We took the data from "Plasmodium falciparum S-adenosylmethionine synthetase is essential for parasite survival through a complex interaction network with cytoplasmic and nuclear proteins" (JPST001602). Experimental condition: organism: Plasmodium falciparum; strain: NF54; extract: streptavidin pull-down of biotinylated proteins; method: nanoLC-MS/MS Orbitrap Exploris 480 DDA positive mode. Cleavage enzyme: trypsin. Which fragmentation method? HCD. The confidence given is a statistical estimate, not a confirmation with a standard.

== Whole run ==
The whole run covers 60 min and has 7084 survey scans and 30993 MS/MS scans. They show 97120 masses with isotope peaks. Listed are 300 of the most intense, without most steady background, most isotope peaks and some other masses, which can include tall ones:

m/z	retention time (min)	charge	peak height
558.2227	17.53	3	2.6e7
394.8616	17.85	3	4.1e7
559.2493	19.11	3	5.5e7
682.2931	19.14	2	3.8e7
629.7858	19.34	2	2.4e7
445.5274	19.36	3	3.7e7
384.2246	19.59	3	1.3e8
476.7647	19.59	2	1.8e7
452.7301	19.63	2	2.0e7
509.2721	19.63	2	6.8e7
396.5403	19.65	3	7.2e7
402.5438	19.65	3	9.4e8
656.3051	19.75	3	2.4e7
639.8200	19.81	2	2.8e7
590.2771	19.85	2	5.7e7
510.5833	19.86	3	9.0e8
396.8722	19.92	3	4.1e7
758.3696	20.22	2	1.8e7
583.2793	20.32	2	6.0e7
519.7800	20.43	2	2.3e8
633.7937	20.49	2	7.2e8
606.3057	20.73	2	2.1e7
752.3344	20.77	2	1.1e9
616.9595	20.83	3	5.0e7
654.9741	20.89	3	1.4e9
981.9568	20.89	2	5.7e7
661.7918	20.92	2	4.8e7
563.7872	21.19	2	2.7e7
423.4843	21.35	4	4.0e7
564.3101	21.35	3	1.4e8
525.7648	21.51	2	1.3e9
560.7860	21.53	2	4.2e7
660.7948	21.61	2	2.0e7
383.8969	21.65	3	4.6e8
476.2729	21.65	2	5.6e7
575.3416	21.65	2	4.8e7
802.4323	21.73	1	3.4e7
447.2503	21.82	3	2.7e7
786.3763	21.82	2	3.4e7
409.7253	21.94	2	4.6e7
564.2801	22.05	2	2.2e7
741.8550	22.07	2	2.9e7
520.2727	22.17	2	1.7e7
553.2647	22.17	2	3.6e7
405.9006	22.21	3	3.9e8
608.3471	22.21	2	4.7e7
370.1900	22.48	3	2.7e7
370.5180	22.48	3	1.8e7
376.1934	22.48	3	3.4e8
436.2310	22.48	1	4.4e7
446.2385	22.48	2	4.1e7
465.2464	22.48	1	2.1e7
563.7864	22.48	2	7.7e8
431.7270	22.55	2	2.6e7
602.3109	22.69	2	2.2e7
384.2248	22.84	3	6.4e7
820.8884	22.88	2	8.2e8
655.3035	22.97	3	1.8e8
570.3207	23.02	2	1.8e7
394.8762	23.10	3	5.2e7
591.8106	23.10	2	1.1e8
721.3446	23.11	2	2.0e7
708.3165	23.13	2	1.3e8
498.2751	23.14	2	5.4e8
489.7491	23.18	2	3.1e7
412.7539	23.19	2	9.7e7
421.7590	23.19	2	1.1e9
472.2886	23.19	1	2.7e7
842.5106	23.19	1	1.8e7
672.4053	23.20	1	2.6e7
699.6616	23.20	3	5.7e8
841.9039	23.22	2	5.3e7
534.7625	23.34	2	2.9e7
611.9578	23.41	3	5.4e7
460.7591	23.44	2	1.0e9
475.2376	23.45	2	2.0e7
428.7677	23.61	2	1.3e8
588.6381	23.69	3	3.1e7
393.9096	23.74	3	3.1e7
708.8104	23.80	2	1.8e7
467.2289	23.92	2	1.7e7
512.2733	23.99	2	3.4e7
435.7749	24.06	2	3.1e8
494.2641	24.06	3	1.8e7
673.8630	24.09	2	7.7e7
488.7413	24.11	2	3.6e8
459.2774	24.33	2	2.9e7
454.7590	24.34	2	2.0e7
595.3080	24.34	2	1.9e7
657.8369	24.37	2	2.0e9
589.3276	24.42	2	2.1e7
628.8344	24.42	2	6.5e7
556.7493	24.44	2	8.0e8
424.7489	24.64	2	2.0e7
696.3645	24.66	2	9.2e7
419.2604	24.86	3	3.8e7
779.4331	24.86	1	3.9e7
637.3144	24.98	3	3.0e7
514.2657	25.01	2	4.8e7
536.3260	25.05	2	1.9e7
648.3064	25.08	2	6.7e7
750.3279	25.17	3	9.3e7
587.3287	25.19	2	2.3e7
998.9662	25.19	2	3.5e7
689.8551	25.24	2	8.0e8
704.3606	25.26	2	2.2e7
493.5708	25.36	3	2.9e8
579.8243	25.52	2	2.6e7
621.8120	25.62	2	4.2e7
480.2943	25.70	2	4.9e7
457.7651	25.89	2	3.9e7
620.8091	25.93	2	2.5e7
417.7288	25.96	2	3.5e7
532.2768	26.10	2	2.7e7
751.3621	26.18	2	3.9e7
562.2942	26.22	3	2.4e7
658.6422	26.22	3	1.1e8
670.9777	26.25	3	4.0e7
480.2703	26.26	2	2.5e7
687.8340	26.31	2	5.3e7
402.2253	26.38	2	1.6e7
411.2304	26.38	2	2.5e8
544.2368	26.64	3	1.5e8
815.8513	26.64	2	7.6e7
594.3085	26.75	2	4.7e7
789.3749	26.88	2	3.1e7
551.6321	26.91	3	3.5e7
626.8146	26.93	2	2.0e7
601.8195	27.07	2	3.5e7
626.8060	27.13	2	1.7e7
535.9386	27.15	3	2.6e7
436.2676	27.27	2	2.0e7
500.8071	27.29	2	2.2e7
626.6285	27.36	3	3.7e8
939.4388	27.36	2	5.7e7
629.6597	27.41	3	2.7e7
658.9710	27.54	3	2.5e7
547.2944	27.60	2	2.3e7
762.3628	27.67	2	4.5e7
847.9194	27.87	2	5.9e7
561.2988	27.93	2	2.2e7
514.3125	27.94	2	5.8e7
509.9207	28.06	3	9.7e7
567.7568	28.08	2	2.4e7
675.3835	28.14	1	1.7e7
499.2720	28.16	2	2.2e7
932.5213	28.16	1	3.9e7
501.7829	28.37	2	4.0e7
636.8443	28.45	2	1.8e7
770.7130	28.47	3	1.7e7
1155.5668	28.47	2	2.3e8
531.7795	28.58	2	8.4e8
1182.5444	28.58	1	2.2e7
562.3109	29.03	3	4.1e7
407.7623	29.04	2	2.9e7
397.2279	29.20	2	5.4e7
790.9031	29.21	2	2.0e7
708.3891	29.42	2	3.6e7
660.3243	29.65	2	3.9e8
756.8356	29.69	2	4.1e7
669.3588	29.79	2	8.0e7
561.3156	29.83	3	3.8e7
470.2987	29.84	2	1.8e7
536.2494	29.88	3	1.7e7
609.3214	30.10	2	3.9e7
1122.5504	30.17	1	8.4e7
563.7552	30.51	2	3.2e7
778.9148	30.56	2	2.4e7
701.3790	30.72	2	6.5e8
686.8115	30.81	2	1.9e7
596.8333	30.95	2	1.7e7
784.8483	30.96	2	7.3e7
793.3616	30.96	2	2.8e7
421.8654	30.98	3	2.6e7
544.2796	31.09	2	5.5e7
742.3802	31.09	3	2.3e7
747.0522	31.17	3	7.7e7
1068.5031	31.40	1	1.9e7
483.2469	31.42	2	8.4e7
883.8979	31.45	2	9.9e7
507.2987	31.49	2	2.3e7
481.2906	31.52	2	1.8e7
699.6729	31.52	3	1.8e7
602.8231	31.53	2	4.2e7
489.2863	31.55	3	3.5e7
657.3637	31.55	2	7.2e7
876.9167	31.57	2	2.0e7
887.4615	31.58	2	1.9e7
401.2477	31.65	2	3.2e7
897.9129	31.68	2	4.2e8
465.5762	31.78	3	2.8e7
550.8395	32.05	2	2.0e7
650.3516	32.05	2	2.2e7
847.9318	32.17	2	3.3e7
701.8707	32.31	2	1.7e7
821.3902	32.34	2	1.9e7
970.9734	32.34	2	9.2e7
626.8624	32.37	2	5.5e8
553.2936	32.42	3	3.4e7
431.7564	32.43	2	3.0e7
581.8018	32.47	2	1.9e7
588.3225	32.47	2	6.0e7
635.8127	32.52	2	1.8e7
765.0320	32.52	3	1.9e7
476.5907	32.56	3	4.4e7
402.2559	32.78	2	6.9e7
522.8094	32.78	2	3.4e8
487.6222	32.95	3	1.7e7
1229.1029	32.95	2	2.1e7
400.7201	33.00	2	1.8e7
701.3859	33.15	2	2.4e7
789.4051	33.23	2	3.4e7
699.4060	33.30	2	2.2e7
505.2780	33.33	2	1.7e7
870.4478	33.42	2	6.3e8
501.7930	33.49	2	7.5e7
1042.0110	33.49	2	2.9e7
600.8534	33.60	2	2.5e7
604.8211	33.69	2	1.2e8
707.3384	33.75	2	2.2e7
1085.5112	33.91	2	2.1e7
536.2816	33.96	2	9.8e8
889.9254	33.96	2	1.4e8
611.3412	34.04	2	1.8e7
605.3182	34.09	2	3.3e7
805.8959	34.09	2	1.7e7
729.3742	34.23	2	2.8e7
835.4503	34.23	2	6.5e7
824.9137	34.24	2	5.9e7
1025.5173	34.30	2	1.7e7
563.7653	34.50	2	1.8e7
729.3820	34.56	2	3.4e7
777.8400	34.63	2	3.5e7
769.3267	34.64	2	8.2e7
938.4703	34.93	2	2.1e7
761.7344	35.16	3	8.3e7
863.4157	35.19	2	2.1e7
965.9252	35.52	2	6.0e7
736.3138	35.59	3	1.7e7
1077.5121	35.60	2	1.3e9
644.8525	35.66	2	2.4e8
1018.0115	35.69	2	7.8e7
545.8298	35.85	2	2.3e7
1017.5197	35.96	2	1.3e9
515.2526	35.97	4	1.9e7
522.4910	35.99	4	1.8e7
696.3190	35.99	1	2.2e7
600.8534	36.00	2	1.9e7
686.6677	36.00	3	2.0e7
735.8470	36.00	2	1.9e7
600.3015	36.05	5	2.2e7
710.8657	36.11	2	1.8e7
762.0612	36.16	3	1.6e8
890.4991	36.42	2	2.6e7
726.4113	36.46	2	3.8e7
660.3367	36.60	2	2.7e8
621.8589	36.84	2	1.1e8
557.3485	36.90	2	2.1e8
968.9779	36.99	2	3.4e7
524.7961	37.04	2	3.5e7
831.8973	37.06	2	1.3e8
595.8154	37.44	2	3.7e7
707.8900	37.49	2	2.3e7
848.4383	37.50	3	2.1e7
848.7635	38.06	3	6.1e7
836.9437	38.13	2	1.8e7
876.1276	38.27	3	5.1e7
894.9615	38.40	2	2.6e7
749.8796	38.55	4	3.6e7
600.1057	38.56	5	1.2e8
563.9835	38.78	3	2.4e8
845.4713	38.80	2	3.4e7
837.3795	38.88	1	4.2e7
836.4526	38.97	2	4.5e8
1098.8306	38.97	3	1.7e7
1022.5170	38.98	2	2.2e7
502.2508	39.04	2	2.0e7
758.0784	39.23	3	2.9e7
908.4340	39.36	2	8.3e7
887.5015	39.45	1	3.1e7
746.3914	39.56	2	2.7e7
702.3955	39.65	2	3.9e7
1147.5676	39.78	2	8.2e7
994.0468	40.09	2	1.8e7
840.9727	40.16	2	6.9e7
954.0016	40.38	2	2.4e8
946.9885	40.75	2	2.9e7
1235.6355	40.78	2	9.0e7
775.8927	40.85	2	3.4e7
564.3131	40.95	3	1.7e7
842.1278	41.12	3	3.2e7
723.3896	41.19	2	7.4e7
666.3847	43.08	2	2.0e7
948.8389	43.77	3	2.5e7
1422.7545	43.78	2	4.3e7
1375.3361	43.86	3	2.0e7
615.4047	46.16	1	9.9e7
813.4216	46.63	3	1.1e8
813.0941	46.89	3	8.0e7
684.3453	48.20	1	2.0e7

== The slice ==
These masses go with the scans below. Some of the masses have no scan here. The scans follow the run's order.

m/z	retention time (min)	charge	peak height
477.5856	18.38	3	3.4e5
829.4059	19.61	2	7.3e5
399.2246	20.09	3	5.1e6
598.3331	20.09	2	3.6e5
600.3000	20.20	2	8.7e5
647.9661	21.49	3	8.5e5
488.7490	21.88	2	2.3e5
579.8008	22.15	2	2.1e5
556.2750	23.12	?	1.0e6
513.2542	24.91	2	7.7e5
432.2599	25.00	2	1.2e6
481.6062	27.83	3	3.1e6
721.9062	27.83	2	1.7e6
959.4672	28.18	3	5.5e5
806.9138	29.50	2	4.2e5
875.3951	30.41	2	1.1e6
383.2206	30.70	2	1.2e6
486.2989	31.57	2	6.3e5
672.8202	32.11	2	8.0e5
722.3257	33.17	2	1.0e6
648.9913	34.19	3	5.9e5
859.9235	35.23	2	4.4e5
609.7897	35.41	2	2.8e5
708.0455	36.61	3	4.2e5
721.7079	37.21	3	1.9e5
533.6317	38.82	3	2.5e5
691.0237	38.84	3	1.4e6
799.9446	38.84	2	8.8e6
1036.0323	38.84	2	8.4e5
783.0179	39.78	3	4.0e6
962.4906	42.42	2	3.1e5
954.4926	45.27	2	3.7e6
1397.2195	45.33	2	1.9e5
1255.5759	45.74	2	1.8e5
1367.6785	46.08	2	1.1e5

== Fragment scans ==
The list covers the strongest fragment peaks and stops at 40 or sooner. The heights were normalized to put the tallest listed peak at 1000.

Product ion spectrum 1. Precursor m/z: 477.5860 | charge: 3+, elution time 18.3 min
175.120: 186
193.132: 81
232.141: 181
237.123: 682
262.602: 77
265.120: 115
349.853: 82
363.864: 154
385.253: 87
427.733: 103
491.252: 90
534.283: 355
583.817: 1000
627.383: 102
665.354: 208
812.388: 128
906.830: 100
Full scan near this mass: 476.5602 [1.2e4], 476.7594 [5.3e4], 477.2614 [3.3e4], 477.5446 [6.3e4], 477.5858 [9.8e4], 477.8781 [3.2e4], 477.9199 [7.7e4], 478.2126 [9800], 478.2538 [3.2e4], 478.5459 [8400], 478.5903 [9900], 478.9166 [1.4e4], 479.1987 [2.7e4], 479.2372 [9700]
Fragment ions:
- 175.120: y1
- 232.141: y2
- 237.123: a2
- 265.120: b2
- 534.283: y10^2
- 583.817: y11^2
- 665.354: y12^2
- 812.388: y8
Best match: TYVVRPGEAPEGR
Certainty: 0.99

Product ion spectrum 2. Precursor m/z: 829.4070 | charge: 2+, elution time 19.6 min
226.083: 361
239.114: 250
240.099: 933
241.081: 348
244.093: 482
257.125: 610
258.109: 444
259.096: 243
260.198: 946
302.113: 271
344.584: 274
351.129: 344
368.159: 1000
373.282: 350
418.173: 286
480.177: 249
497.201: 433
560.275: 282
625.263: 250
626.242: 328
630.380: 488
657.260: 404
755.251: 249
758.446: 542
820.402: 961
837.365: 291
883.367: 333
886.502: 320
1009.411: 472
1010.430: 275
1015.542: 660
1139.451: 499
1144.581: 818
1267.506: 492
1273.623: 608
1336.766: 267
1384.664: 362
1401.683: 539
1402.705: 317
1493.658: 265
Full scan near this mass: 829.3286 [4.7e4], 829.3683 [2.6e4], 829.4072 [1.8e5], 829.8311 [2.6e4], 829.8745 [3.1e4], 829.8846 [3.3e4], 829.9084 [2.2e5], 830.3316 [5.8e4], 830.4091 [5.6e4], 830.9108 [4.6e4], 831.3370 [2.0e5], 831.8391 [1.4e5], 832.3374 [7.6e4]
Fragment ions:
- 239.114: b2-H2O
- 240.099: b2-NH3
- 257.125: b2
- 258.109: internal QE
- 260.198: y2
- 368.159: b3-NH3
- 373.282: y3
- 497.201: b4-NH3
- 625.263: b5-H2O
- 626.242: b5-NH3
- 630.380: y5
- 758.446: y6
- 820.402: parent-H2O^2
- 886.502: y7
- 1010.430: b8-H2O
- 1015.542: y8
- 1139.451: b9-H2O
- 1144.581: y9
- 1267.506: b10-H2O
- 1273.623: y10
- 1384.664: y11-NH3
- 1401.683: y11
- 1493.658: b12-H2O
Best match: QQQEEEQQEQILK
Certainty: 0.99

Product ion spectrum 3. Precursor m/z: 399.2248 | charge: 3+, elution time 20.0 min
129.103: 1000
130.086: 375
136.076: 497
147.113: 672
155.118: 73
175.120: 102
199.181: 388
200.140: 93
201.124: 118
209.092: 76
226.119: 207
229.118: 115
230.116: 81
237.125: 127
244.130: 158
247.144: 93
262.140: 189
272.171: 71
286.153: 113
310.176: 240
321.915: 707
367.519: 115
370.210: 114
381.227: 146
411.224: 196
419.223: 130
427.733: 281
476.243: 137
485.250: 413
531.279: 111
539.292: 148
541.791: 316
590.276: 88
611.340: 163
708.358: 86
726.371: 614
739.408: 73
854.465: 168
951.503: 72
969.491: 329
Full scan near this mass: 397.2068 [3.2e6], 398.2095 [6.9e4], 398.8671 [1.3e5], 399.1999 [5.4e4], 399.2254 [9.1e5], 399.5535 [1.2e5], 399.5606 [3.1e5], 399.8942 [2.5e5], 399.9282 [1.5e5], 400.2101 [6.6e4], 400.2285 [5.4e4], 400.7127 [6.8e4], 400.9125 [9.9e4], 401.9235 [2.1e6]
Fragment ions:
- 129.103: y1-H2O
- 130.086: y1-NH3
- 136.076: immonium Y
- 147.113: y1
- 199.181: a2
- 201.124: internal SL
- 229.118: internal ID
- 244.130: internal DK
- 310.176: y2
- 411.224: y3
- 419.223: y7-NH3^2
- 427.733: y7^2
- 476.243: y8-H2O^2
- 485.250: y8^2
- 541.791: y9^2
- 611.340: y5
- 708.358: y6-H2O
- 726.371: y6
- 854.465: y7
- 969.491: y8
Best match: IIDKDSLTYK
Certainty: 0.99

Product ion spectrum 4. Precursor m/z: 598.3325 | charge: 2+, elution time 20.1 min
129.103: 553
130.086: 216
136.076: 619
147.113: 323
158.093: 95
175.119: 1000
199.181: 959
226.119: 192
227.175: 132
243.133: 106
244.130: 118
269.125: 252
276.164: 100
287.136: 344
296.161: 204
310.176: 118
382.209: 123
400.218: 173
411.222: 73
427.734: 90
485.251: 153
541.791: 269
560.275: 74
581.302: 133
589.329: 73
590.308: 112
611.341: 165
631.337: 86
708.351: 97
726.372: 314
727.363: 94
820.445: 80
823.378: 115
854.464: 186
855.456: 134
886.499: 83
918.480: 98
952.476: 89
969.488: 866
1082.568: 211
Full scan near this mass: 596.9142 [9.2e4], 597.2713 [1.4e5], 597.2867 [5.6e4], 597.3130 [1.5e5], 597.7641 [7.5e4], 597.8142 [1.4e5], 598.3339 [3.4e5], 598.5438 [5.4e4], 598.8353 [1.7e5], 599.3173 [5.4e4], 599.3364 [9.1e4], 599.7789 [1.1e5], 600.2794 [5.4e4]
The same neutral mass as scan 3, at another charge and at about the same time. The peaks in common include that scan's y3, y5, y6, y7, y7^2, y8, y8^2 and y9^2.
Fragment ions:
- 129.103: y1-H2O
- 130.086: y1-NH3
- 136.076: immonium Y
- 147.113: y1
- 199.181: a2
- 227.175: b2
- 244.130: internal DK
- 310.176: y2
- 411.222: y3
- 427.734: y7^2
- 485.251: y8^2
- 541.791: y9^2
- 589.329: parent-H2O^2
- 611.341: y5
- 708.351: y6-H2O
- 726.372: y6
- 854.464: y7
- 886.499: b8
- 969.488: y8
- 1082.568: y9
Best match: IIDKDSLTYK
Certainty: 0.99

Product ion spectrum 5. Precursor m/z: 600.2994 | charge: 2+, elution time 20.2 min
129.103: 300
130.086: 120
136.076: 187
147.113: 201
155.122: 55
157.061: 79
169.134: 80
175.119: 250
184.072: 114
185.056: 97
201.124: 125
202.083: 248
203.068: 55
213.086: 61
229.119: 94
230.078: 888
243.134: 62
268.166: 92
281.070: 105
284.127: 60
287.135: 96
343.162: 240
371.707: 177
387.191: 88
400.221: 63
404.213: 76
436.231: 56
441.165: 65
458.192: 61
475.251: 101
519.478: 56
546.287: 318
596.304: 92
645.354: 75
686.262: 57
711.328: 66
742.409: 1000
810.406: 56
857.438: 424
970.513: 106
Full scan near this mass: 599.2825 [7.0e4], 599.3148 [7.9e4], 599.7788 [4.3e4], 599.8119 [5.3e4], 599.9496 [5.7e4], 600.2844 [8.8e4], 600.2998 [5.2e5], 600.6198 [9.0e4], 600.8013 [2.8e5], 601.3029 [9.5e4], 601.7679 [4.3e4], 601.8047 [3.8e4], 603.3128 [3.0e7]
Fragment ions:
- 129.103: y1-H2O
- 130.086: y1-NH3
- 147.113: y1
- 201.124: internal DL-CO
- 202.083: a2
- 213.086: internal DP
- 229.119: internal DL
- 230.078: b2
- 268.166: internal PVA
- 343.162: b3
- 371.707: y7^2
- 387.191: y3-NH3
- 404.213: y3
- 441.165: b4-NH3
- 458.192: b4
- 475.251: y4
- 546.287: y5
- 596.304: internal PVAAQE
- 645.354: y6
- 742.409: y7
- 857.438: y8
- 970.513: y9
Best match: NDLDPVAAQEK
Certainty: 0.99

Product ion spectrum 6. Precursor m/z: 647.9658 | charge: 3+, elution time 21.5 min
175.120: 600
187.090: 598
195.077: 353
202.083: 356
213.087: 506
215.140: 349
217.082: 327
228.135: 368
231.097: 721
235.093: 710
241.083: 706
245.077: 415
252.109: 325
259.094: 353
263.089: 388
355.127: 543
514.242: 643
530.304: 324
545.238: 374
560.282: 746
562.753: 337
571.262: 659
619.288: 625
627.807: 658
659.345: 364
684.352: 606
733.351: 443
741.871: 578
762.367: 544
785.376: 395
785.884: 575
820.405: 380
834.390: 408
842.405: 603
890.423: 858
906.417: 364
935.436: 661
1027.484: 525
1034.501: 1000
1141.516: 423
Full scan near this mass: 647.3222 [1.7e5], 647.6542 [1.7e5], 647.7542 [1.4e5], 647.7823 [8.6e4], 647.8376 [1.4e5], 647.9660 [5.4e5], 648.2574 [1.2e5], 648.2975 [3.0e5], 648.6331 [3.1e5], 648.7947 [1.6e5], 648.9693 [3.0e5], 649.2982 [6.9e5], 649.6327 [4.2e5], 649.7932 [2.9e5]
Fragment ions:
- 175.120: y1
- 202.083: internal NS
- 228.135: internal LN
- 231.097: a2
- 241.083: b2-H2O
- 252.109: internal NH
- 259.094: b2
- 355.127: b3-H2O
- 514.242: y8^2
- 562.753: y9-NH3^2
- 571.262: y9^2
- 619.288: y10-NH3^2
- 627.807: y10^2
- 684.352: y11^2
- 733.351: y12-NH3^2
- 741.871: y12^2
- 762.367: y6
- 785.376: y13^2
- 785.884: y13^2 13C
- 842.405: y14^2
- 890.423: y7
- 1027.484: y8
- 1141.516: y9
Best match: EENSDLLNHQEEEISR
Certainty: 0.99

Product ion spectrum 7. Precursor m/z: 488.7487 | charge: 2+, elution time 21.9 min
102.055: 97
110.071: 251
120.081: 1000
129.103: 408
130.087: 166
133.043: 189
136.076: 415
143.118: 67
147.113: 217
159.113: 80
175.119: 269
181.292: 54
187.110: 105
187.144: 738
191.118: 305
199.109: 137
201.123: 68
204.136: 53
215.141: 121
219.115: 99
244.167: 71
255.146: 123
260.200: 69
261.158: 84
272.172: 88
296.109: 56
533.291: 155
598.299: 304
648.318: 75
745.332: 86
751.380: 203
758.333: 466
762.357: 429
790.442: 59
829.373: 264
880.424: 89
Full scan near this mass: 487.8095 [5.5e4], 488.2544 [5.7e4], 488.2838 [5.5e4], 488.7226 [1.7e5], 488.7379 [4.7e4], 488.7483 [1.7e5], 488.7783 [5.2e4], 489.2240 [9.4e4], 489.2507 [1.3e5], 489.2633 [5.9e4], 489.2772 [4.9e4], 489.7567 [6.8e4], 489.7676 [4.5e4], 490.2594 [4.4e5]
Fragment ions:
- 175.119: y1
- 187.144: a2
- 215.141: b2
- 533.291: y4
- 648.318: y5
- 745.332: y6-NH3
- 762.357: y6
Best match: TLNDMINR
Certainty: 0.98

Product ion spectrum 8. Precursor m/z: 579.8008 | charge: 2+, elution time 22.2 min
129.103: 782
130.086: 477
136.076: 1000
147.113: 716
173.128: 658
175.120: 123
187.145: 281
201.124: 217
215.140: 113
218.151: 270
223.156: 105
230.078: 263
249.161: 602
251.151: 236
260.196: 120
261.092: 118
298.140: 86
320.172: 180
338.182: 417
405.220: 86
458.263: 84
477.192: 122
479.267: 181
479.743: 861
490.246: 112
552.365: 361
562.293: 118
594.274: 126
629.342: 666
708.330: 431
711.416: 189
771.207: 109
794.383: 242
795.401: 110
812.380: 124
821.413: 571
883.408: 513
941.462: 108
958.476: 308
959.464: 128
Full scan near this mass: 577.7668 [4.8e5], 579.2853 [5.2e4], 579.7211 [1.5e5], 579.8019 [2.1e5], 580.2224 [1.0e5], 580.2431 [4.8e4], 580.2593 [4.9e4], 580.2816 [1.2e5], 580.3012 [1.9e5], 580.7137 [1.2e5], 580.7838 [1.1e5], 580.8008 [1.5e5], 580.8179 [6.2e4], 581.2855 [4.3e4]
Fragment ions:
- 129.103: y1-H2O
- 130.086: y1-NH3
- 147.113: y1
- 173.128: a2
- 201.124: b2
- 218.151: y2
- 223.156: internal IH-CO
- 230.078: internal ND
- 251.151: internal IH
- 320.172: b3-H2O
- 338.182: b3
- 479.267: y4
- 479.743: y8^2
- 708.330: y6
- 794.383: b7
- 821.413: y7
- 941.462: b8
- 958.476: y8
Best match: SIHLNDNFAK
Certainty: 0.99

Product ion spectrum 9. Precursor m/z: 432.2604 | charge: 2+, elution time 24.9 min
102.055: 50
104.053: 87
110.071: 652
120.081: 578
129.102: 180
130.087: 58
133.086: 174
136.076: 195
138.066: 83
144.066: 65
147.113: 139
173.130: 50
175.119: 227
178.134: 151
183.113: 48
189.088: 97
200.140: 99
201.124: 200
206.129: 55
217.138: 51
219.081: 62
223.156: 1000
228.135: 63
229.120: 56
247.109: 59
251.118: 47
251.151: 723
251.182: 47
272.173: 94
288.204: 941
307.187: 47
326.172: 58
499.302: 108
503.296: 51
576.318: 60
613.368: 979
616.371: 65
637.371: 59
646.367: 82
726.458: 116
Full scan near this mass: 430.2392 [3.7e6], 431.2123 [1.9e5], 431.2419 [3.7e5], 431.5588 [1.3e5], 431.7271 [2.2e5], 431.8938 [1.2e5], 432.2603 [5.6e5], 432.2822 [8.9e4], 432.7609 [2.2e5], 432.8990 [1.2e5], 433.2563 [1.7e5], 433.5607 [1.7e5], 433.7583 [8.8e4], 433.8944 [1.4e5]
Fragment ions:
- 110.071: immonium H
- 175.119: y1
- 201.124: internal ID-CO
- 223.156: a2
- 229.120: internal ID
- 251.151: b2
- 288.204: y2
- 307.187: y5^2
- 326.172: internal PID
- 576.318: b5
- 613.368: y5
- 726.458: y6
Best match: HLPIDIR
Certainty: 0.85

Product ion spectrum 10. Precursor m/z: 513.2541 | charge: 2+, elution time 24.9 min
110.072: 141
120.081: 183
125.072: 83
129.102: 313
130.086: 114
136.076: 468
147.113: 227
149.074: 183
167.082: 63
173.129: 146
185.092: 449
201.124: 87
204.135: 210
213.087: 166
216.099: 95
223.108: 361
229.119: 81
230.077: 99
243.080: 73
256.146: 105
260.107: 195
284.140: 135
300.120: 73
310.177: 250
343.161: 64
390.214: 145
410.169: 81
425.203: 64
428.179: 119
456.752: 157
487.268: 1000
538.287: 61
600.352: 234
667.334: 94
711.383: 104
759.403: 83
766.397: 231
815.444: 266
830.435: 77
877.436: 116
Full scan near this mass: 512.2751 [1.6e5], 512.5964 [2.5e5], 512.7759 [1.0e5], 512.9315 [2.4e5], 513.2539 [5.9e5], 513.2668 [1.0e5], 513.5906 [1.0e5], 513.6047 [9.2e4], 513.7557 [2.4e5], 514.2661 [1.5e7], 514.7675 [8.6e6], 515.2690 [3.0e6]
Fragment ions:
- 129.102: y1-H2O
- 130.086: y1-NH3
- 136.076: immonium Y
- 147.113: y1
- 243.080: b2-NH3
- 260.107: b2
- 310.177: y2
- 425.203: y3
- 538.287: y4
- 667.334: y5
- 766.397: y6
- 877.436: y7-NH3
Best match: MQVELDYK
Certainty: 0.99

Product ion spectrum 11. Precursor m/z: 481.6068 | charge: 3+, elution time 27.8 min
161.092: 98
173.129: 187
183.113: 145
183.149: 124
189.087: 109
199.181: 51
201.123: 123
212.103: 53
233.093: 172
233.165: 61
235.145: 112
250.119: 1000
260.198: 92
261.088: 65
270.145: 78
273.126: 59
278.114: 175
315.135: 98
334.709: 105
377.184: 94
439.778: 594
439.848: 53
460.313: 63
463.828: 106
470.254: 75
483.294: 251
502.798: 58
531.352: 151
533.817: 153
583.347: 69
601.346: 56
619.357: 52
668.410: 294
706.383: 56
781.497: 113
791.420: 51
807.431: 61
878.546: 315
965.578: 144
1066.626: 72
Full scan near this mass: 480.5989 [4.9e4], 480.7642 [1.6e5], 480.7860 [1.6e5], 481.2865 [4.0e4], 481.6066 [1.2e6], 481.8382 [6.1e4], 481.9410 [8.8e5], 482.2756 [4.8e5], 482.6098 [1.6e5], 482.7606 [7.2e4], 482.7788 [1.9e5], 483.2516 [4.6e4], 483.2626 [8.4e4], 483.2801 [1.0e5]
Fragment ions:
- 161.092: internal TS-CO
- 173.129: internal VT-CO
- 183.113: internal VT-H2O
- 189.087: internal TS
- 201.123: internal VT
- 250.119: a2
- 260.198: y2
- 261.088: b2-NH3
- 278.114: b2
- 334.709: y6^2
- 377.184: b3
- 439.778: y8^2
- 460.313: y4
- 483.294: y9^2
- 531.352: y5
- 533.817: y10^2
- 583.347: y11^2
- 619.357: internal PLHASL
- 668.410: y6
- 781.497: y7
- 878.546: y8
- 965.578: y9
- 1066.626: y10
Best match: NYVTSPLHASLIK
Certainty: 0.99

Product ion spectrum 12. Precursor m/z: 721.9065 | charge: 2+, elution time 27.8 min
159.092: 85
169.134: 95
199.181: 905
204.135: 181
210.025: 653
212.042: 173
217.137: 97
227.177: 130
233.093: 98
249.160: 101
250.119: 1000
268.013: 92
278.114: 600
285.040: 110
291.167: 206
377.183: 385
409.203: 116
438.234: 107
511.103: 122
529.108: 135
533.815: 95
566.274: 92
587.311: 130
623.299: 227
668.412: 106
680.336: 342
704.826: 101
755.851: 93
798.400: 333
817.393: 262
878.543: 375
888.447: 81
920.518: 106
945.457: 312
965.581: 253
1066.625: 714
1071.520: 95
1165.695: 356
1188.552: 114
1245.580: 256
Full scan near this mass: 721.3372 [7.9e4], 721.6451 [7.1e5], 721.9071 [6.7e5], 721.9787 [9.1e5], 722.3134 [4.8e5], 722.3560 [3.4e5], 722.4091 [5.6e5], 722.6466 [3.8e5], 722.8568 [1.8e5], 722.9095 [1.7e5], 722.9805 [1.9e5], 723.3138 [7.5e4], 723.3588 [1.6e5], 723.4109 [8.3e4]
The same neutral mass as scan 11, in a different charge state and at about the same time. Recurring here: scan 11's b2, b3, y6, y8, y9, y10 and y10^2.
Fragment ions:
- 250.119: a2
- 278.114: b2
- 377.183: b3
- 533.815: y10^2
- 668.412: y6
- 878.543: y8
- 965.581: y9
- 1066.625: y10
- 1165.695: y11
Best match: NYVTSPLHASLIK
Certainty: 0.90

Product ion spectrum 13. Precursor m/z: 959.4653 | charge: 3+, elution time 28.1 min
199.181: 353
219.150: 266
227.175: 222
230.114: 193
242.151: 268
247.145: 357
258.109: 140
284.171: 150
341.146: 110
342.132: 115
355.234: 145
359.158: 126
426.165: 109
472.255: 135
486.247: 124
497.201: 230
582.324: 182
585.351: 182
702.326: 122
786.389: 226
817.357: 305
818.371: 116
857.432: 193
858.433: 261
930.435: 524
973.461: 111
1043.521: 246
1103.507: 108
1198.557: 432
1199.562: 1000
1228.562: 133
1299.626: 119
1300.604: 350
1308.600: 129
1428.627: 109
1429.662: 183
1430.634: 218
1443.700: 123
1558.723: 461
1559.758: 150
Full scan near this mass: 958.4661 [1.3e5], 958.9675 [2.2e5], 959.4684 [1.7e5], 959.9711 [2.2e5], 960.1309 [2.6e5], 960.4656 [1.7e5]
Fragment ions:
- 199.181: a2
- 227.175: b2
- 284.171: y2
- 341.146: internal TQE-H2O
- 355.234: b3
- 359.158: internal TQE
- 486.247: y4
- 702.326: y6
- 817.357: y7
- 930.435: y8
- 1043.521: y9
- 1443.700: y13
- 1558.723: y14
Best match: IIQTQETYNNIDTNNAIIDSEAMHK
Certainty: 0.90

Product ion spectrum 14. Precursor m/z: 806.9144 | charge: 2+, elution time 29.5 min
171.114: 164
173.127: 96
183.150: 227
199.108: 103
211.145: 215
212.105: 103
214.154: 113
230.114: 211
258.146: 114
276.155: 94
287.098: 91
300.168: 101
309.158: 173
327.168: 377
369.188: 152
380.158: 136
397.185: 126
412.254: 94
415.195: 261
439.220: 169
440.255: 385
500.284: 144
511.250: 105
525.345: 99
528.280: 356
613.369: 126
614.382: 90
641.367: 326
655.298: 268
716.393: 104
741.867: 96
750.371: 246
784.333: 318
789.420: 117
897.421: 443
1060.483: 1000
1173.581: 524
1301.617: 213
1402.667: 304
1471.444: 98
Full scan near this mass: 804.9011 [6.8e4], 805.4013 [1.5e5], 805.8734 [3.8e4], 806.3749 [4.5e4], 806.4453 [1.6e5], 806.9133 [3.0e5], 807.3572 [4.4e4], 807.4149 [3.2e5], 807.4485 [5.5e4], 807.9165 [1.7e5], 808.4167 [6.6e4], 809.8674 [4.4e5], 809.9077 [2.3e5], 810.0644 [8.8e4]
Fragment ions:
- 171.114: internal PT-CO
- 183.150: a2
- 199.108: internal PT
- 211.145: b2
- 230.114: internal TQ
- 258.146: y2-H2O
- 276.155: y2
- 309.158: internal PTQ-H2O
- 327.168: internal PTQ
- 412.254: a4
- 439.220: y3
- 440.255: b4
- 655.298: y5
- 716.393: b6
- 741.867: y12-NH3^2
- 750.371: y12^2
- 784.333: y6
- 897.421: y7
- 1060.483: y8
- 1173.581: y9
- 1301.617: y10
- 1402.667: y11
Best match: LPTQIYIESEYEK
Certainty: 0.99

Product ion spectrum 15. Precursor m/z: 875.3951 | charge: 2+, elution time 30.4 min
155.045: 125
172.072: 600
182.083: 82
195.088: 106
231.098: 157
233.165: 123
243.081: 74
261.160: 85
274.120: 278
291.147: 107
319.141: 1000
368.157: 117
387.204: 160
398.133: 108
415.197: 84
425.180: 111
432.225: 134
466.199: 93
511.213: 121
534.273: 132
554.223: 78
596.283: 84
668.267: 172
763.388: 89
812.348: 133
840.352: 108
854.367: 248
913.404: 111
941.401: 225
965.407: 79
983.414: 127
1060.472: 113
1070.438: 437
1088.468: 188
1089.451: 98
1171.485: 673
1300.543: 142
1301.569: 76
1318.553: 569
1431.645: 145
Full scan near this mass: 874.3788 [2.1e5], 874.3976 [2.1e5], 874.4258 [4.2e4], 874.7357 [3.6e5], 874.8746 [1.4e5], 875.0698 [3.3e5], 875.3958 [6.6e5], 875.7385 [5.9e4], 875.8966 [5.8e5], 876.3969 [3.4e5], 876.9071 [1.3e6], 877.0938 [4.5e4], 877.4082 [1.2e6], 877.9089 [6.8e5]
Fragment ions:
- 155.045: b2-NH3
- 172.072: b2
- 195.088: internal GH
- 231.098: y2
- 233.165: internal FL-CO
- 261.160: internal FL
- 291.147: a3
- 319.141: b3
- 368.157: y3
- 415.197: b4-NH3
- 425.180: y4
- 432.225: b4
- 554.223: y5
- 668.267: y6
- 854.367: y8
- 965.407: y9-H2O
- 983.414: y9
- 1070.438: y10
- 1171.485: y11
- 1300.543: y12-H2O
- 1318.553: y12
- 1431.645: y13
Best match: GNFLFTSESVNEGHPD
Certainty: 0.99

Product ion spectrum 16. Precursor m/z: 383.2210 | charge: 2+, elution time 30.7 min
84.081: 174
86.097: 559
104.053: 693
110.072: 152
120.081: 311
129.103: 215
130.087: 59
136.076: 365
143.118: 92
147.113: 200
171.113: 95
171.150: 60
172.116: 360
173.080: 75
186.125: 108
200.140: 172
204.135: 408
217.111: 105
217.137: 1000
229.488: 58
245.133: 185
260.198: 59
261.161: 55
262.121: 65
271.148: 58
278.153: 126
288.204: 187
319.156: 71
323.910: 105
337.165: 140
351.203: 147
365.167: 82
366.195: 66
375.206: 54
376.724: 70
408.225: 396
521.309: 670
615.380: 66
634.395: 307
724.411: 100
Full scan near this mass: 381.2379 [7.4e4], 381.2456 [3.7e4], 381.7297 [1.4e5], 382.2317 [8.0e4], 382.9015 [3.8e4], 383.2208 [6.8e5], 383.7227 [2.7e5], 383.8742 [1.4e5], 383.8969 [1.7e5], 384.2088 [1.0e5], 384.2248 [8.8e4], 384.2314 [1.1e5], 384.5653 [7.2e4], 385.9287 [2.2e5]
Fragment ions:
- 84.081: immonium K-NH3
- 86.097: immonium L/I
- 104.053: immonium M
- 120.081: immonium F
- 129.103: y1-H2O
- 130.087: y1-NH3
- 143.118: internal LG-CO
- 147.113: y1
- 171.113: internal LG
- 186.125: y2-H2O
- 204.135: y2
- 217.137: a2
- 245.133: b2
- 261.161: y5^2
- 262.121: internal GFG
- 351.203: y3
- 375.206: internal LGFG
- 408.225: y4
- 521.309: y5
- 634.395: y6
Best match: MLLGFGK
Certainty: 0.99

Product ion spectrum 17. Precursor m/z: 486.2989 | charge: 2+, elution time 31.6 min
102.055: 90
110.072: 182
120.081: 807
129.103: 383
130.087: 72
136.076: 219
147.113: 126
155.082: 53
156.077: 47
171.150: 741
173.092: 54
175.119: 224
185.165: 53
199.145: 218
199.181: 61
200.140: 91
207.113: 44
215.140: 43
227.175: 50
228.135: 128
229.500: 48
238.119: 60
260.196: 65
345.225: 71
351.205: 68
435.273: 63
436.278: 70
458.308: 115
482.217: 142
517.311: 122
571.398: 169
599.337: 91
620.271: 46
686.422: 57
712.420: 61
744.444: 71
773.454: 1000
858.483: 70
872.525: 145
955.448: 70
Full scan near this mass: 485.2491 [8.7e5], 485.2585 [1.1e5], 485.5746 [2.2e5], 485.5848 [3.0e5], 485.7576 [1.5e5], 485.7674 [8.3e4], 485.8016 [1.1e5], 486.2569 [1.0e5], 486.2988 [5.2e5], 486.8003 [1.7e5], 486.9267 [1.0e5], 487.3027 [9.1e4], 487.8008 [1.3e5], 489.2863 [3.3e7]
Fragment ions:
- 171.150: a2
- 175.119: y1
- 199.145: b2
- 199.181: internal IL-CO
- 227.175: internal IL
- 345.225: y3
- 458.308: y4
- 571.398: y5
- 686.422: y6
- 773.454: y7
- 872.525: y8
Best match: VVSDILGLR
Certainty: 0.99

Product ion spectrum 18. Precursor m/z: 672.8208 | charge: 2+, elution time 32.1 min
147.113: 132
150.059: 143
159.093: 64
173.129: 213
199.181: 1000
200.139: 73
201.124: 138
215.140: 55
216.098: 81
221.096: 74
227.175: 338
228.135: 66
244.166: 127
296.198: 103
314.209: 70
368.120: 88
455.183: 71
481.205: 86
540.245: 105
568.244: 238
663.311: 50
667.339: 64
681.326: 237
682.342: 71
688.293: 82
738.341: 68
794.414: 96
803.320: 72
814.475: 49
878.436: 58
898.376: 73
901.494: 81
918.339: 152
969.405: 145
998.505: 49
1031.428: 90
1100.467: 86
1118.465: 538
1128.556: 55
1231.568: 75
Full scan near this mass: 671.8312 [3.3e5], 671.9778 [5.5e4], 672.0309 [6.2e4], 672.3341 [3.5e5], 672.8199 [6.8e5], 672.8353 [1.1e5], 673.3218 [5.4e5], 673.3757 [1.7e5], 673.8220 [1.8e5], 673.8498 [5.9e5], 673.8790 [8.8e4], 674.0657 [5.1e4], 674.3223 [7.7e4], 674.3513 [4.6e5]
Fragment ions:
- 150.059: y1
- 173.129: internal LS-CO
- 199.181: a2
- 201.124: internal LS
- 221.096: y2
- 227.175: b2
- 296.198: b3-H2O
- 314.209: b3
- 368.120: internal DDH
- 481.205: internal IDDH
- 688.293: y6
- 794.414: b7
- 803.320: y7
- 918.339: y8
- 1031.428: y9
- 1118.465: y10
Best match: LLSIDDHIGC(cam)AM
Certainty: 0.99

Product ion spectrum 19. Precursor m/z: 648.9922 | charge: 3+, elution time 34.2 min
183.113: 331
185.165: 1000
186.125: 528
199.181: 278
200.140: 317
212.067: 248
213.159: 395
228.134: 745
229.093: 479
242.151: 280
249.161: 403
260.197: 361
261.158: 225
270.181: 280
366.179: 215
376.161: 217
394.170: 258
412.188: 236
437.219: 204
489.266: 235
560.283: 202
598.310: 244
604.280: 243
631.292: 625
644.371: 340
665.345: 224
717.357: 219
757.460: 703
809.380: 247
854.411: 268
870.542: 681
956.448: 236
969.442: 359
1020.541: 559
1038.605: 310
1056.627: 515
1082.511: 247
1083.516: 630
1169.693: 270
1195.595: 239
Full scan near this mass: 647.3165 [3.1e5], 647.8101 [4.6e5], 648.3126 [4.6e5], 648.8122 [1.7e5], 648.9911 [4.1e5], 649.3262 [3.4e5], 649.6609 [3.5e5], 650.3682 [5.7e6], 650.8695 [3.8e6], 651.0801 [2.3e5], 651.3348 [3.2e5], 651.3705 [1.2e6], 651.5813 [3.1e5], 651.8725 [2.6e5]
Fragment ions:
- 200.140: a2
- 228.134: b2
- 261.158: y2
- 366.179: internal LDH
- 376.161: internal NNF
- 598.310: y10^2
- 604.280: y5
- 717.357: y6
- 854.411: y7
- 969.442: y8
- 1082.511: y9
- 1195.595: y10
Best match: INNNFFLLDHLNDNNK
Certainty: 0.99

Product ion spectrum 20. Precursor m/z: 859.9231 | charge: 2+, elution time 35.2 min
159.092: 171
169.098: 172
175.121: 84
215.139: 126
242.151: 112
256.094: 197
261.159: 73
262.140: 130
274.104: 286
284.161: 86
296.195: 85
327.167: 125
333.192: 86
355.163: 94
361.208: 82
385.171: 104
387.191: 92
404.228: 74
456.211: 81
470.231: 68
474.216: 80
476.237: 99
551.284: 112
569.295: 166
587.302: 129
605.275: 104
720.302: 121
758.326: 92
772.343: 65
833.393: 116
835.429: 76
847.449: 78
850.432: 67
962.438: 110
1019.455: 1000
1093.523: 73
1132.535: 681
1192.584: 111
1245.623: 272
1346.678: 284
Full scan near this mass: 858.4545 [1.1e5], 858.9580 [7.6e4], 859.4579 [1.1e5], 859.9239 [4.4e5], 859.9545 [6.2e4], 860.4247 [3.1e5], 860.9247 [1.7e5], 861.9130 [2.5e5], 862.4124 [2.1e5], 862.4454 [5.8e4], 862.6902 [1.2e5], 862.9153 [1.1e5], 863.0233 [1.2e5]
Fragment ions:
- 215.139: internal TL
- 256.094: b3-H2O
- 262.140: y2
- 274.104: b3
- 355.163: b4-H2O
- 361.208: y3
- 456.211: b5-H2O
- 474.216: b5
- 476.237: y4
- 569.295: b6-H2O
- 587.302: b6
- 605.275: y5
- 720.302: y6
- 833.393: y7
- 962.438: y8
- 1019.455: y9
- 1132.535: y10
- 1245.623: y11
- 1346.678: y12
Best match: GDTVTLIGEIDEDVDK
Certainty: 0.99

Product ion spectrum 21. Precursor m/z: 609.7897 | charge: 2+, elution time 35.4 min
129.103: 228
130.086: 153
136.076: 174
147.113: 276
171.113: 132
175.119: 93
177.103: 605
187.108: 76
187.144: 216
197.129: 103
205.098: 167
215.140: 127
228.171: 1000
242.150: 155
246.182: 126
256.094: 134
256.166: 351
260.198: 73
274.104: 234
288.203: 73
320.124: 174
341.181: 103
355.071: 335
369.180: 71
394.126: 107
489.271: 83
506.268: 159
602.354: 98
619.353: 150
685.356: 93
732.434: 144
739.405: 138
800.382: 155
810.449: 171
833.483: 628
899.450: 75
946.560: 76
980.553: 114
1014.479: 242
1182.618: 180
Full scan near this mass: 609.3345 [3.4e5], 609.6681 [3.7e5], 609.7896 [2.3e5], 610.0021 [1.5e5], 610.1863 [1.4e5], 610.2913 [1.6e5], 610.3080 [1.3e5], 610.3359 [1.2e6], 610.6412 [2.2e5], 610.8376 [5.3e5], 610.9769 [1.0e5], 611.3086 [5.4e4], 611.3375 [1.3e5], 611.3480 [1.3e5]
Fragment ions:
- 129.103: y1-H2O
- 130.086: y1-NH3
- 136.076: immonium Y
- 147.113: y1
- 177.103: a2
- 205.098: b2
- 260.198: y2
- 320.124: b3
- 394.126: internal DYD
- 685.356: y5
- 800.382: y6
- 899.450: y7
- 1014.479: y8
Best match: GFDVDYDFLK
Certainty: 0.99

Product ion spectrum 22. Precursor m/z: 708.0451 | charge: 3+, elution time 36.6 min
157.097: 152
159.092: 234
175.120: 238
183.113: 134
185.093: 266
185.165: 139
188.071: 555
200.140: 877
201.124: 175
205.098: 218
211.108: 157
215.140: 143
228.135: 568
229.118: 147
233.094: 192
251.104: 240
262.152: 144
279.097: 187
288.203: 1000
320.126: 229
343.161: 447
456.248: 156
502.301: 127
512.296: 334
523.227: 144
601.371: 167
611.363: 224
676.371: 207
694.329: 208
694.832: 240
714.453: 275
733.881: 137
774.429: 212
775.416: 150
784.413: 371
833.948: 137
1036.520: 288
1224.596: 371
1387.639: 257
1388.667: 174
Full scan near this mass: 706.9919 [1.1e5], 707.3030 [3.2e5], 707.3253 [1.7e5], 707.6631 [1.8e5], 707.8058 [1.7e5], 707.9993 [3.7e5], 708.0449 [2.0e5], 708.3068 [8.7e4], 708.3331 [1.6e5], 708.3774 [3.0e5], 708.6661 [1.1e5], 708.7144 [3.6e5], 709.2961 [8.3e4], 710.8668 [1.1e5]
Fragment ions:
- 175.120: y1
- 183.113: internal VT-H2O
- 200.140: a2
- 201.124: internal VT
- 211.108: b2-NH3
- 228.135: b2
- 229.118: internal LD
- 288.203: y2
- 343.161: b3
- 456.248: b4
- 502.301: y4
- 601.371: y5
- 676.371: y12^2
- 714.453: y6
- 733.881: y13^2
- 775.416: y14-H2O^2
- 784.413: y14^2
- 833.948: y15^2
Best match: NLDLVTN(deam)GTDNHLIVVDLR
Certainty: 0.95

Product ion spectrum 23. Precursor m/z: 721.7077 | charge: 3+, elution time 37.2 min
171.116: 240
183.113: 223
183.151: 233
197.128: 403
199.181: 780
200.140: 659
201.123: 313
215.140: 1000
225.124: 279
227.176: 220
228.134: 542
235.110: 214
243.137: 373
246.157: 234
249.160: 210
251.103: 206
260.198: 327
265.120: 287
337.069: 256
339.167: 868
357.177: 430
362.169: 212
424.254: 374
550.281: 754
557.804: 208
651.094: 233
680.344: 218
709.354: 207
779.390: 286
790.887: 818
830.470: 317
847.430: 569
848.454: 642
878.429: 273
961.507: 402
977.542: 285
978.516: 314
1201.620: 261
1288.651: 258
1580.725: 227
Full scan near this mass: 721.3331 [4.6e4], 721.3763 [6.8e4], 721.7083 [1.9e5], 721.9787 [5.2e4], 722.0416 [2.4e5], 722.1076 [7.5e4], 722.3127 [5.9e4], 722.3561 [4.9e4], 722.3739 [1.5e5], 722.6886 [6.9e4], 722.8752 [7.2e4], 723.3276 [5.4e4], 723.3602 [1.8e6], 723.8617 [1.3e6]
Fragment ions:
- 199.181: internal II-CO
- 200.140: internal LN-CO
- 215.140: a2
- 225.124: b2-H2O
- 227.176: internal II
- 228.134: internal LN
- 243.137: b2
- 260.198: y2
- 339.167: b3-H2O
- 357.177: b3
- 557.804: y9^2
- 709.354: y12^2
- 790.887: y13^2
- 830.470: y7
- 847.430: y14^2
- 977.542: y8
- 1201.620: y10
- 1288.651: y11
Best match: ELNIIYESSHFVQVDELK
Certainty: 0.99

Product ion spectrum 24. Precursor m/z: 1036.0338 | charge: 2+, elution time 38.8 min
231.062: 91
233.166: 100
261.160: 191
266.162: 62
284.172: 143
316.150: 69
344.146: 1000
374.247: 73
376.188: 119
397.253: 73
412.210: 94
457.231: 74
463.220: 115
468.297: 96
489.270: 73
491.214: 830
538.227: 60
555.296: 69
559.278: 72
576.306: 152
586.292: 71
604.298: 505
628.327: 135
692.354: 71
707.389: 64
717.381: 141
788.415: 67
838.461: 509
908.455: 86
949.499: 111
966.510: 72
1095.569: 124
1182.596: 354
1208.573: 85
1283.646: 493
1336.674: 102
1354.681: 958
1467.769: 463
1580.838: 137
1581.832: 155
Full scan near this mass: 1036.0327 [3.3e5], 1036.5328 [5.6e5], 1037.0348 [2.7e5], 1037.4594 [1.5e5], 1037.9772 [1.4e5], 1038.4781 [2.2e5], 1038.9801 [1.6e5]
Fragment ions:
- 231.062: b2
- 233.166: internal LF-CO
- 261.160: internal LF
- 266.162: y2-H2O
- 284.172: y2
- 316.150: a3
- 344.146: b3
- 374.247: internal LFL
- 376.188: internal DLF
- 397.253: y3
- 463.220: a4
- 468.297: y4
- 489.270: internal DLFL
- 491.214: b4
- 555.296: internal PLC(cam)AL
- 576.306: a5
- 586.292: b5-H2O
- 604.298: b5
- 628.327: y5
- 692.354: internal PLC(cam)ALH
- 717.381: b6
- 788.415: b7
- 838.461: y7
- 949.499: y8-NH3
- 966.510: y8
- 1095.569: y9
- 1182.596: y10
- 1283.646: y11
- 1336.674: y12-H2O
- 1354.681: y12
- 1467.769: y13
- 1580.838: y14
- 1581.832: y14 13C
Best match: DDLFLIATSEQPLC(cam)ALHK
Certainty: 0.99

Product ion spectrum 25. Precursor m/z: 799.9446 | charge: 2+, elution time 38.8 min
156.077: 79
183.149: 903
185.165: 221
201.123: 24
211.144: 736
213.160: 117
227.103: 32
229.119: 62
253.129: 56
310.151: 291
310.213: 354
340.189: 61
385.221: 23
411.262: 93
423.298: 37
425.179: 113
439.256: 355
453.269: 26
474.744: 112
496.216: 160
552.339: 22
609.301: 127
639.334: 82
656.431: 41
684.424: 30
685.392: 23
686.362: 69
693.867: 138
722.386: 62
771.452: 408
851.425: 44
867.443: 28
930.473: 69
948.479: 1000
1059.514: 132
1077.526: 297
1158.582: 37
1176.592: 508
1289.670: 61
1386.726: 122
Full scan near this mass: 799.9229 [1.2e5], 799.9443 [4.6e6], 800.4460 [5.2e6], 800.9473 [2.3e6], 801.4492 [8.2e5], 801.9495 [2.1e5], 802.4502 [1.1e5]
Fragment ions:
- 156.077: y1
- 183.149: internal PI-CO
- 185.165: a2
- 201.123: internal VE-CO
- 211.144: internal PI
- 213.160: b2
- 227.103: internal EP
- 229.119: internal VE
- 253.129: y2
- 310.151: y3
- 310.213: b3
- 340.189: internal PEI
- 423.298: b4
- 425.179: y4
- 439.256: internal PIVE
- 453.269: internal PEIL
- 474.744: y9^2
- 496.216: y5
- 609.301: y6
- 639.334: internal PEILAD
- 693.867: y13^2
- 722.386: y7
- 851.425: y8
- 930.473: y9-H2O
- 948.479: y9
- 1059.514: y10-H2O
- 1077.526: y10
- 1158.582: y11-H2O
- 1176.592: y11
- 1289.670: y12
- 1386.726: y13
Best match: LVPIVEPEILADGPH
Certainty: 0.99

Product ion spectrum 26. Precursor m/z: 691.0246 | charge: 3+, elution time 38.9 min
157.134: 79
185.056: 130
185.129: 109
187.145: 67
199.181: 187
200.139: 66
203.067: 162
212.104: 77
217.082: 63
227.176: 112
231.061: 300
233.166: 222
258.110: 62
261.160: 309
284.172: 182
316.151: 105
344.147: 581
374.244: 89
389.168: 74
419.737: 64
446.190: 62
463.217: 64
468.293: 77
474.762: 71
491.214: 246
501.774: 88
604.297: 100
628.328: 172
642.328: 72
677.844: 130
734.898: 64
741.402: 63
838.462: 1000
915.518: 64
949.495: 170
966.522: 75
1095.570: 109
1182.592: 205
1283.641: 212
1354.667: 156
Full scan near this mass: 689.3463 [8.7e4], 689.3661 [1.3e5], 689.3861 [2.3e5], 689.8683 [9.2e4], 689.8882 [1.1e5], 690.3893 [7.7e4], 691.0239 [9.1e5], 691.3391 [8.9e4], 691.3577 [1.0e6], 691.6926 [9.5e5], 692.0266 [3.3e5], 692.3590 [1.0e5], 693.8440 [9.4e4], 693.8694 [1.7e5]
Same neutral mass as scan 24, at another charge and at about the same time. Recurring here: scan 24's y4, y5, y7, y8, y9, y10, y11 and y12.
Fragment ions:
- 157.134: internal IA-CO
- 185.129: internal IA
- 199.181: internal LI-CO
- 203.067: a2
- 217.082: internal SE
- 227.176: internal LI
- 231.061: b2
- 233.166: internal LF-CO
- 258.110: internal EQ
- 261.160: internal LF
- 284.172: y2
- 316.151: a3
- 344.147: b3
- 374.244: internal LFL
- 389.168: internal ATSE
- 419.737: y7^2
- 446.190: internal TSEQ
- 463.217: a4
- 468.293: y4
- 491.214: b4
- 604.297: b5
- 628.328: y5
- 642.328: y11^2
- 677.844: y12^2
- 741.402: y6
- 838.462: y7
- 949.495: y8-NH3
- 966.522: y8
- 1095.570: y9
- 1182.592: y10
- 1283.641: y11
- 1354.667: y12
Best match: DDLFLIATSEQPLC(cam)ALHK
Certainty: 0.99

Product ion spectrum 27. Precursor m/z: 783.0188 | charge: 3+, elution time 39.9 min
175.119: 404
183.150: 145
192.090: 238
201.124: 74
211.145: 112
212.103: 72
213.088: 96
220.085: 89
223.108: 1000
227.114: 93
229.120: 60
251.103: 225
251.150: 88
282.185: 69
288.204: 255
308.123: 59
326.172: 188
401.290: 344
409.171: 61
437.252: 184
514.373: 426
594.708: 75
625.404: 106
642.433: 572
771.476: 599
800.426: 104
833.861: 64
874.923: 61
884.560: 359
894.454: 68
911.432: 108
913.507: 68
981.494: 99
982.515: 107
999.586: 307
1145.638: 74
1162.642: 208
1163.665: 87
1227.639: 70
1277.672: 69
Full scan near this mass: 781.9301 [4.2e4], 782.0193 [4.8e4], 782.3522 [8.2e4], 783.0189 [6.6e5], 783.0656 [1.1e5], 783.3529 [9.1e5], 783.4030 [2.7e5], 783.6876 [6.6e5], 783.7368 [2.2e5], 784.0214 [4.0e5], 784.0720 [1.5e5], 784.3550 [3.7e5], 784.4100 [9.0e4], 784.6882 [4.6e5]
Fragment ions: none
Best match: unassigned

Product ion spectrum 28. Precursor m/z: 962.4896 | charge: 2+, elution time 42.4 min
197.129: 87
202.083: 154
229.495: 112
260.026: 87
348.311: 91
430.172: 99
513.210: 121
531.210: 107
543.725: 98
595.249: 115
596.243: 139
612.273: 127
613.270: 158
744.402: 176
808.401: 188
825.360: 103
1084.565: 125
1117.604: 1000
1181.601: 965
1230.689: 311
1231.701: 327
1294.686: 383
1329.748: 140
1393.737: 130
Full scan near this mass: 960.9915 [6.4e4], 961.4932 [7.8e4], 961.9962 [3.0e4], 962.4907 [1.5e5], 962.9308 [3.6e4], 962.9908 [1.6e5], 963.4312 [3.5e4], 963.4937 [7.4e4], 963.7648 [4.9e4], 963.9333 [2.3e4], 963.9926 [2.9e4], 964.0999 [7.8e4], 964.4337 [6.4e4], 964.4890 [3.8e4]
Fragment ions:
- 202.083: b2
- 430.172: b4
- 513.210: b5-H2O
- 531.210: b5
- 612.273: b6-H2O
- 744.402: y6-CH4SO
- 808.401: y6
- 1084.565: y8
- 1117.604: y9-CH4SO
- 1181.601: y9
- 1230.689: y10-CH4SO
- 1231.701: y10-CH4SO 13C
- 1294.686: y10
- 1329.748: y11-CH4SO
- 1393.737: y11
Best match: NSNNTVLPYLPM(ox)LFER
Certainty: 0.90

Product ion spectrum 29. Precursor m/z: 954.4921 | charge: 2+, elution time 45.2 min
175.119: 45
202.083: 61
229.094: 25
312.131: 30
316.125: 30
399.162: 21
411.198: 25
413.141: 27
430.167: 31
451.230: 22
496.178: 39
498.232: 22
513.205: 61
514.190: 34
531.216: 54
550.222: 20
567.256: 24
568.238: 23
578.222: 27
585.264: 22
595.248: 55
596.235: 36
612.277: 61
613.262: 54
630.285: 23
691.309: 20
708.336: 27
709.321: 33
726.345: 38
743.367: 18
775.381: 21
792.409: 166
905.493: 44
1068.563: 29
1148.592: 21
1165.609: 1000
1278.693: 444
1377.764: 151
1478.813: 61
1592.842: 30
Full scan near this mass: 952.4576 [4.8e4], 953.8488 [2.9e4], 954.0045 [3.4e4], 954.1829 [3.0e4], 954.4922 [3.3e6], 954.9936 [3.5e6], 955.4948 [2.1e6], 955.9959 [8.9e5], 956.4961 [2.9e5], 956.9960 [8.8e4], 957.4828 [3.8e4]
Against scan 28, the neutral mass is about 15.99 Da lighter. The peaks in common include scan 28's b2, b4 and b5. Shifted by that mass: scan 28's y6 to 792.409, y8 to 1068.563, y9 to 1165.609, y10 to 1278.693, y11 to 1377.764.
Fragment ions:
- 175.119: y1
- 202.083: b2
- 229.094: internal NN
- 316.125: b3
- 413.141: b4-NH3
- 430.167: b4
- 451.230: y3
- 513.205: b5-H2O
- 514.190: b5-NH3
- 531.216: b5
- 612.277: b6-H2O
- 613.262: b6-NH3
- 630.285: b6
- 726.345: b7-NH3
- 743.367: b7
- 775.381: y6-NH3
- 792.409: y6
- 905.493: y7
- 1068.563: y8
- 1148.592: y9-NH3
- 1165.609: y9
- 1278.693: y10
- 1377.764: y11
- 1478.813: y12
- 1592.842: y13
Best match: NSNNTVLPYLPMLFER
Certainty: 0.99

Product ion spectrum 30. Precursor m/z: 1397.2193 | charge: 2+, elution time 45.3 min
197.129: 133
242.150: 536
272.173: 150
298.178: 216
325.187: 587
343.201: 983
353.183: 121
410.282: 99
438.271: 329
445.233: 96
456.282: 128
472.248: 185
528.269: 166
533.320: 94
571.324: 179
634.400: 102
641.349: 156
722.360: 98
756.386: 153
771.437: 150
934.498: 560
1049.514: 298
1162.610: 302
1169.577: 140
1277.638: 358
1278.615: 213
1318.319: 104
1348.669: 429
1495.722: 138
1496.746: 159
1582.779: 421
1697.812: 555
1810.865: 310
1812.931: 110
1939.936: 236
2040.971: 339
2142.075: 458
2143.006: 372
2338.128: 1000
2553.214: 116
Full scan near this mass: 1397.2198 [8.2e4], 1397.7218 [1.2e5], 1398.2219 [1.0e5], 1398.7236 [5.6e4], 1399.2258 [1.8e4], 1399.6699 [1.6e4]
Fragment ions: none
Best match: no peptide assigned

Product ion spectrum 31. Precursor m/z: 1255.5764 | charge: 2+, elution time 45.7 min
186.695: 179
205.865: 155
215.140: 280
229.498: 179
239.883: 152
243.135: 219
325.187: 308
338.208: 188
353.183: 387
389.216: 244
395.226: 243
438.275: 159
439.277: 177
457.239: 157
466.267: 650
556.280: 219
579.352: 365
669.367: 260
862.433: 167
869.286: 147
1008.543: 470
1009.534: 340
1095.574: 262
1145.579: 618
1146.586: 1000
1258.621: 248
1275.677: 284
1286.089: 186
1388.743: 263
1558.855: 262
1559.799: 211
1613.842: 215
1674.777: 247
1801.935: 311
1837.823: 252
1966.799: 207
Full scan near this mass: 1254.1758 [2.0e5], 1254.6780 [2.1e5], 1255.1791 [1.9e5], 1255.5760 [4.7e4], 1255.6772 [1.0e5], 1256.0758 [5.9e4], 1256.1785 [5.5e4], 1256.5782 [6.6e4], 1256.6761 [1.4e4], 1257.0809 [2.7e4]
Fragment ions:
- 215.140: a2
- 243.135: b2
- 338.208: b3-H2O
- 395.226: b4-H2O
- 556.280: y4
- 669.367: y5
- 1008.543: y8
- 1095.574: y9
- 1674.777: y14
- 1837.823: y15
Best match: EILGMEYDDDAYSPLELDFFK
Certainty: 0.90

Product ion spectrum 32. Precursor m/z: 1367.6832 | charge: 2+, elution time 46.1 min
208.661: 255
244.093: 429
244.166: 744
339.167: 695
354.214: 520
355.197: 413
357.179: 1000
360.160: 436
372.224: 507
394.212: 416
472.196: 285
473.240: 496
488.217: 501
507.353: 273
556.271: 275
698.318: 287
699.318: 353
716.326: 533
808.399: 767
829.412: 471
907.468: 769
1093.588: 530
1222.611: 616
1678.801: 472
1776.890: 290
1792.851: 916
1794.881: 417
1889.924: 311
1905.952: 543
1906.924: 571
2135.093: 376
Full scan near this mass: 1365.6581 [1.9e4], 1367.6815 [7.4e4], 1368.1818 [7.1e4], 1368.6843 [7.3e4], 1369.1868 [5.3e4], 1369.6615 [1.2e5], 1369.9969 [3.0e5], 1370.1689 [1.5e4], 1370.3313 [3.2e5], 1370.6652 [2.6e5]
Fragment ions:
- 244.093: b2
- 244.166: y2
- 339.167: b3-H2O
- 354.214: y3-H2O
- 355.197: y3-NH3
- 357.179: b3
- 360.160: internal MLD
- 372.224: y3
- 473.240: internal LMLD
- 488.217: b4
- 698.318: b6-H2O
- 716.326: b6
- 808.399: y6
- 829.412: b7
- 907.468: y7
- 1093.588: y9
- 1222.611: y10
- 1678.801: y14
- 1792.851: y15
- 1905.952: y16
Best match: ENLMLDIINNENVESVVC(cam)YIQPK
Certainty: 0.99

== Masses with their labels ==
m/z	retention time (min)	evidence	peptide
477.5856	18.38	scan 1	TYVVRPGEAPEGR
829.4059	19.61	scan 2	QQQEEEQQEQILK
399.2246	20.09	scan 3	IIDKDSLTYK
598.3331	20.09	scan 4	IIDKDSLTYK
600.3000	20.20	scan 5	NDLDPVAAQEK
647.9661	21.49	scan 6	EENSDLLNHQEEEISR
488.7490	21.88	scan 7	TLNDMINR
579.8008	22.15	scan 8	SIHLNDNFAK
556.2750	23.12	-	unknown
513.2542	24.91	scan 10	MQVELDYK
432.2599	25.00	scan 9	HLPIDIR
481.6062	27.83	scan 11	NYVTSPLHASLIK
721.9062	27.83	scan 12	NYVTSPLHASLIK
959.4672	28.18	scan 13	IIQTQETYNNIDTNNAIIDSEAMHK
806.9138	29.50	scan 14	LPTQIYIESEYEK
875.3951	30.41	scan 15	GNFLFTSESVNEGHPD
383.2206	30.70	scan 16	MLLGFGK
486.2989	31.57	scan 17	VVSDILGLR
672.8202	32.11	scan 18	LLSIDDHIGC(cam)AM
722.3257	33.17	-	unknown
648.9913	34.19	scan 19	INNNFFLLDHLNDNNK
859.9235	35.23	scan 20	GDTVTLIGEIDEDVDK
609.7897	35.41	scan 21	GFDVDYDFLK
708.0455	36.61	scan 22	NLDLVTN(deam)GTDNHLIVVDLR
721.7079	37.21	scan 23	ELNIIYESSHFVQVDELK
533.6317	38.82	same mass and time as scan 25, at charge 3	LVPIVEPEILADGPH
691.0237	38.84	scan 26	DDLFLIATSEQPLC(cam)ALHK
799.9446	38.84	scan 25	LVPIVEPEILADGPH
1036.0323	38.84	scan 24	DDLFLIATSEQPLC(cam)ALHK
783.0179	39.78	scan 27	unknown
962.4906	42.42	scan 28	NSNNTVLPYLPM(ox)LFER
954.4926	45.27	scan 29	NSNNTVLPYLPMLFER
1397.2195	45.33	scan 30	unknown
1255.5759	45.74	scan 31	EILGMEYDDDAYSPLELDFFK
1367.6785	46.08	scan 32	ENLMLDIINNENVESVVC(cam)YIQPK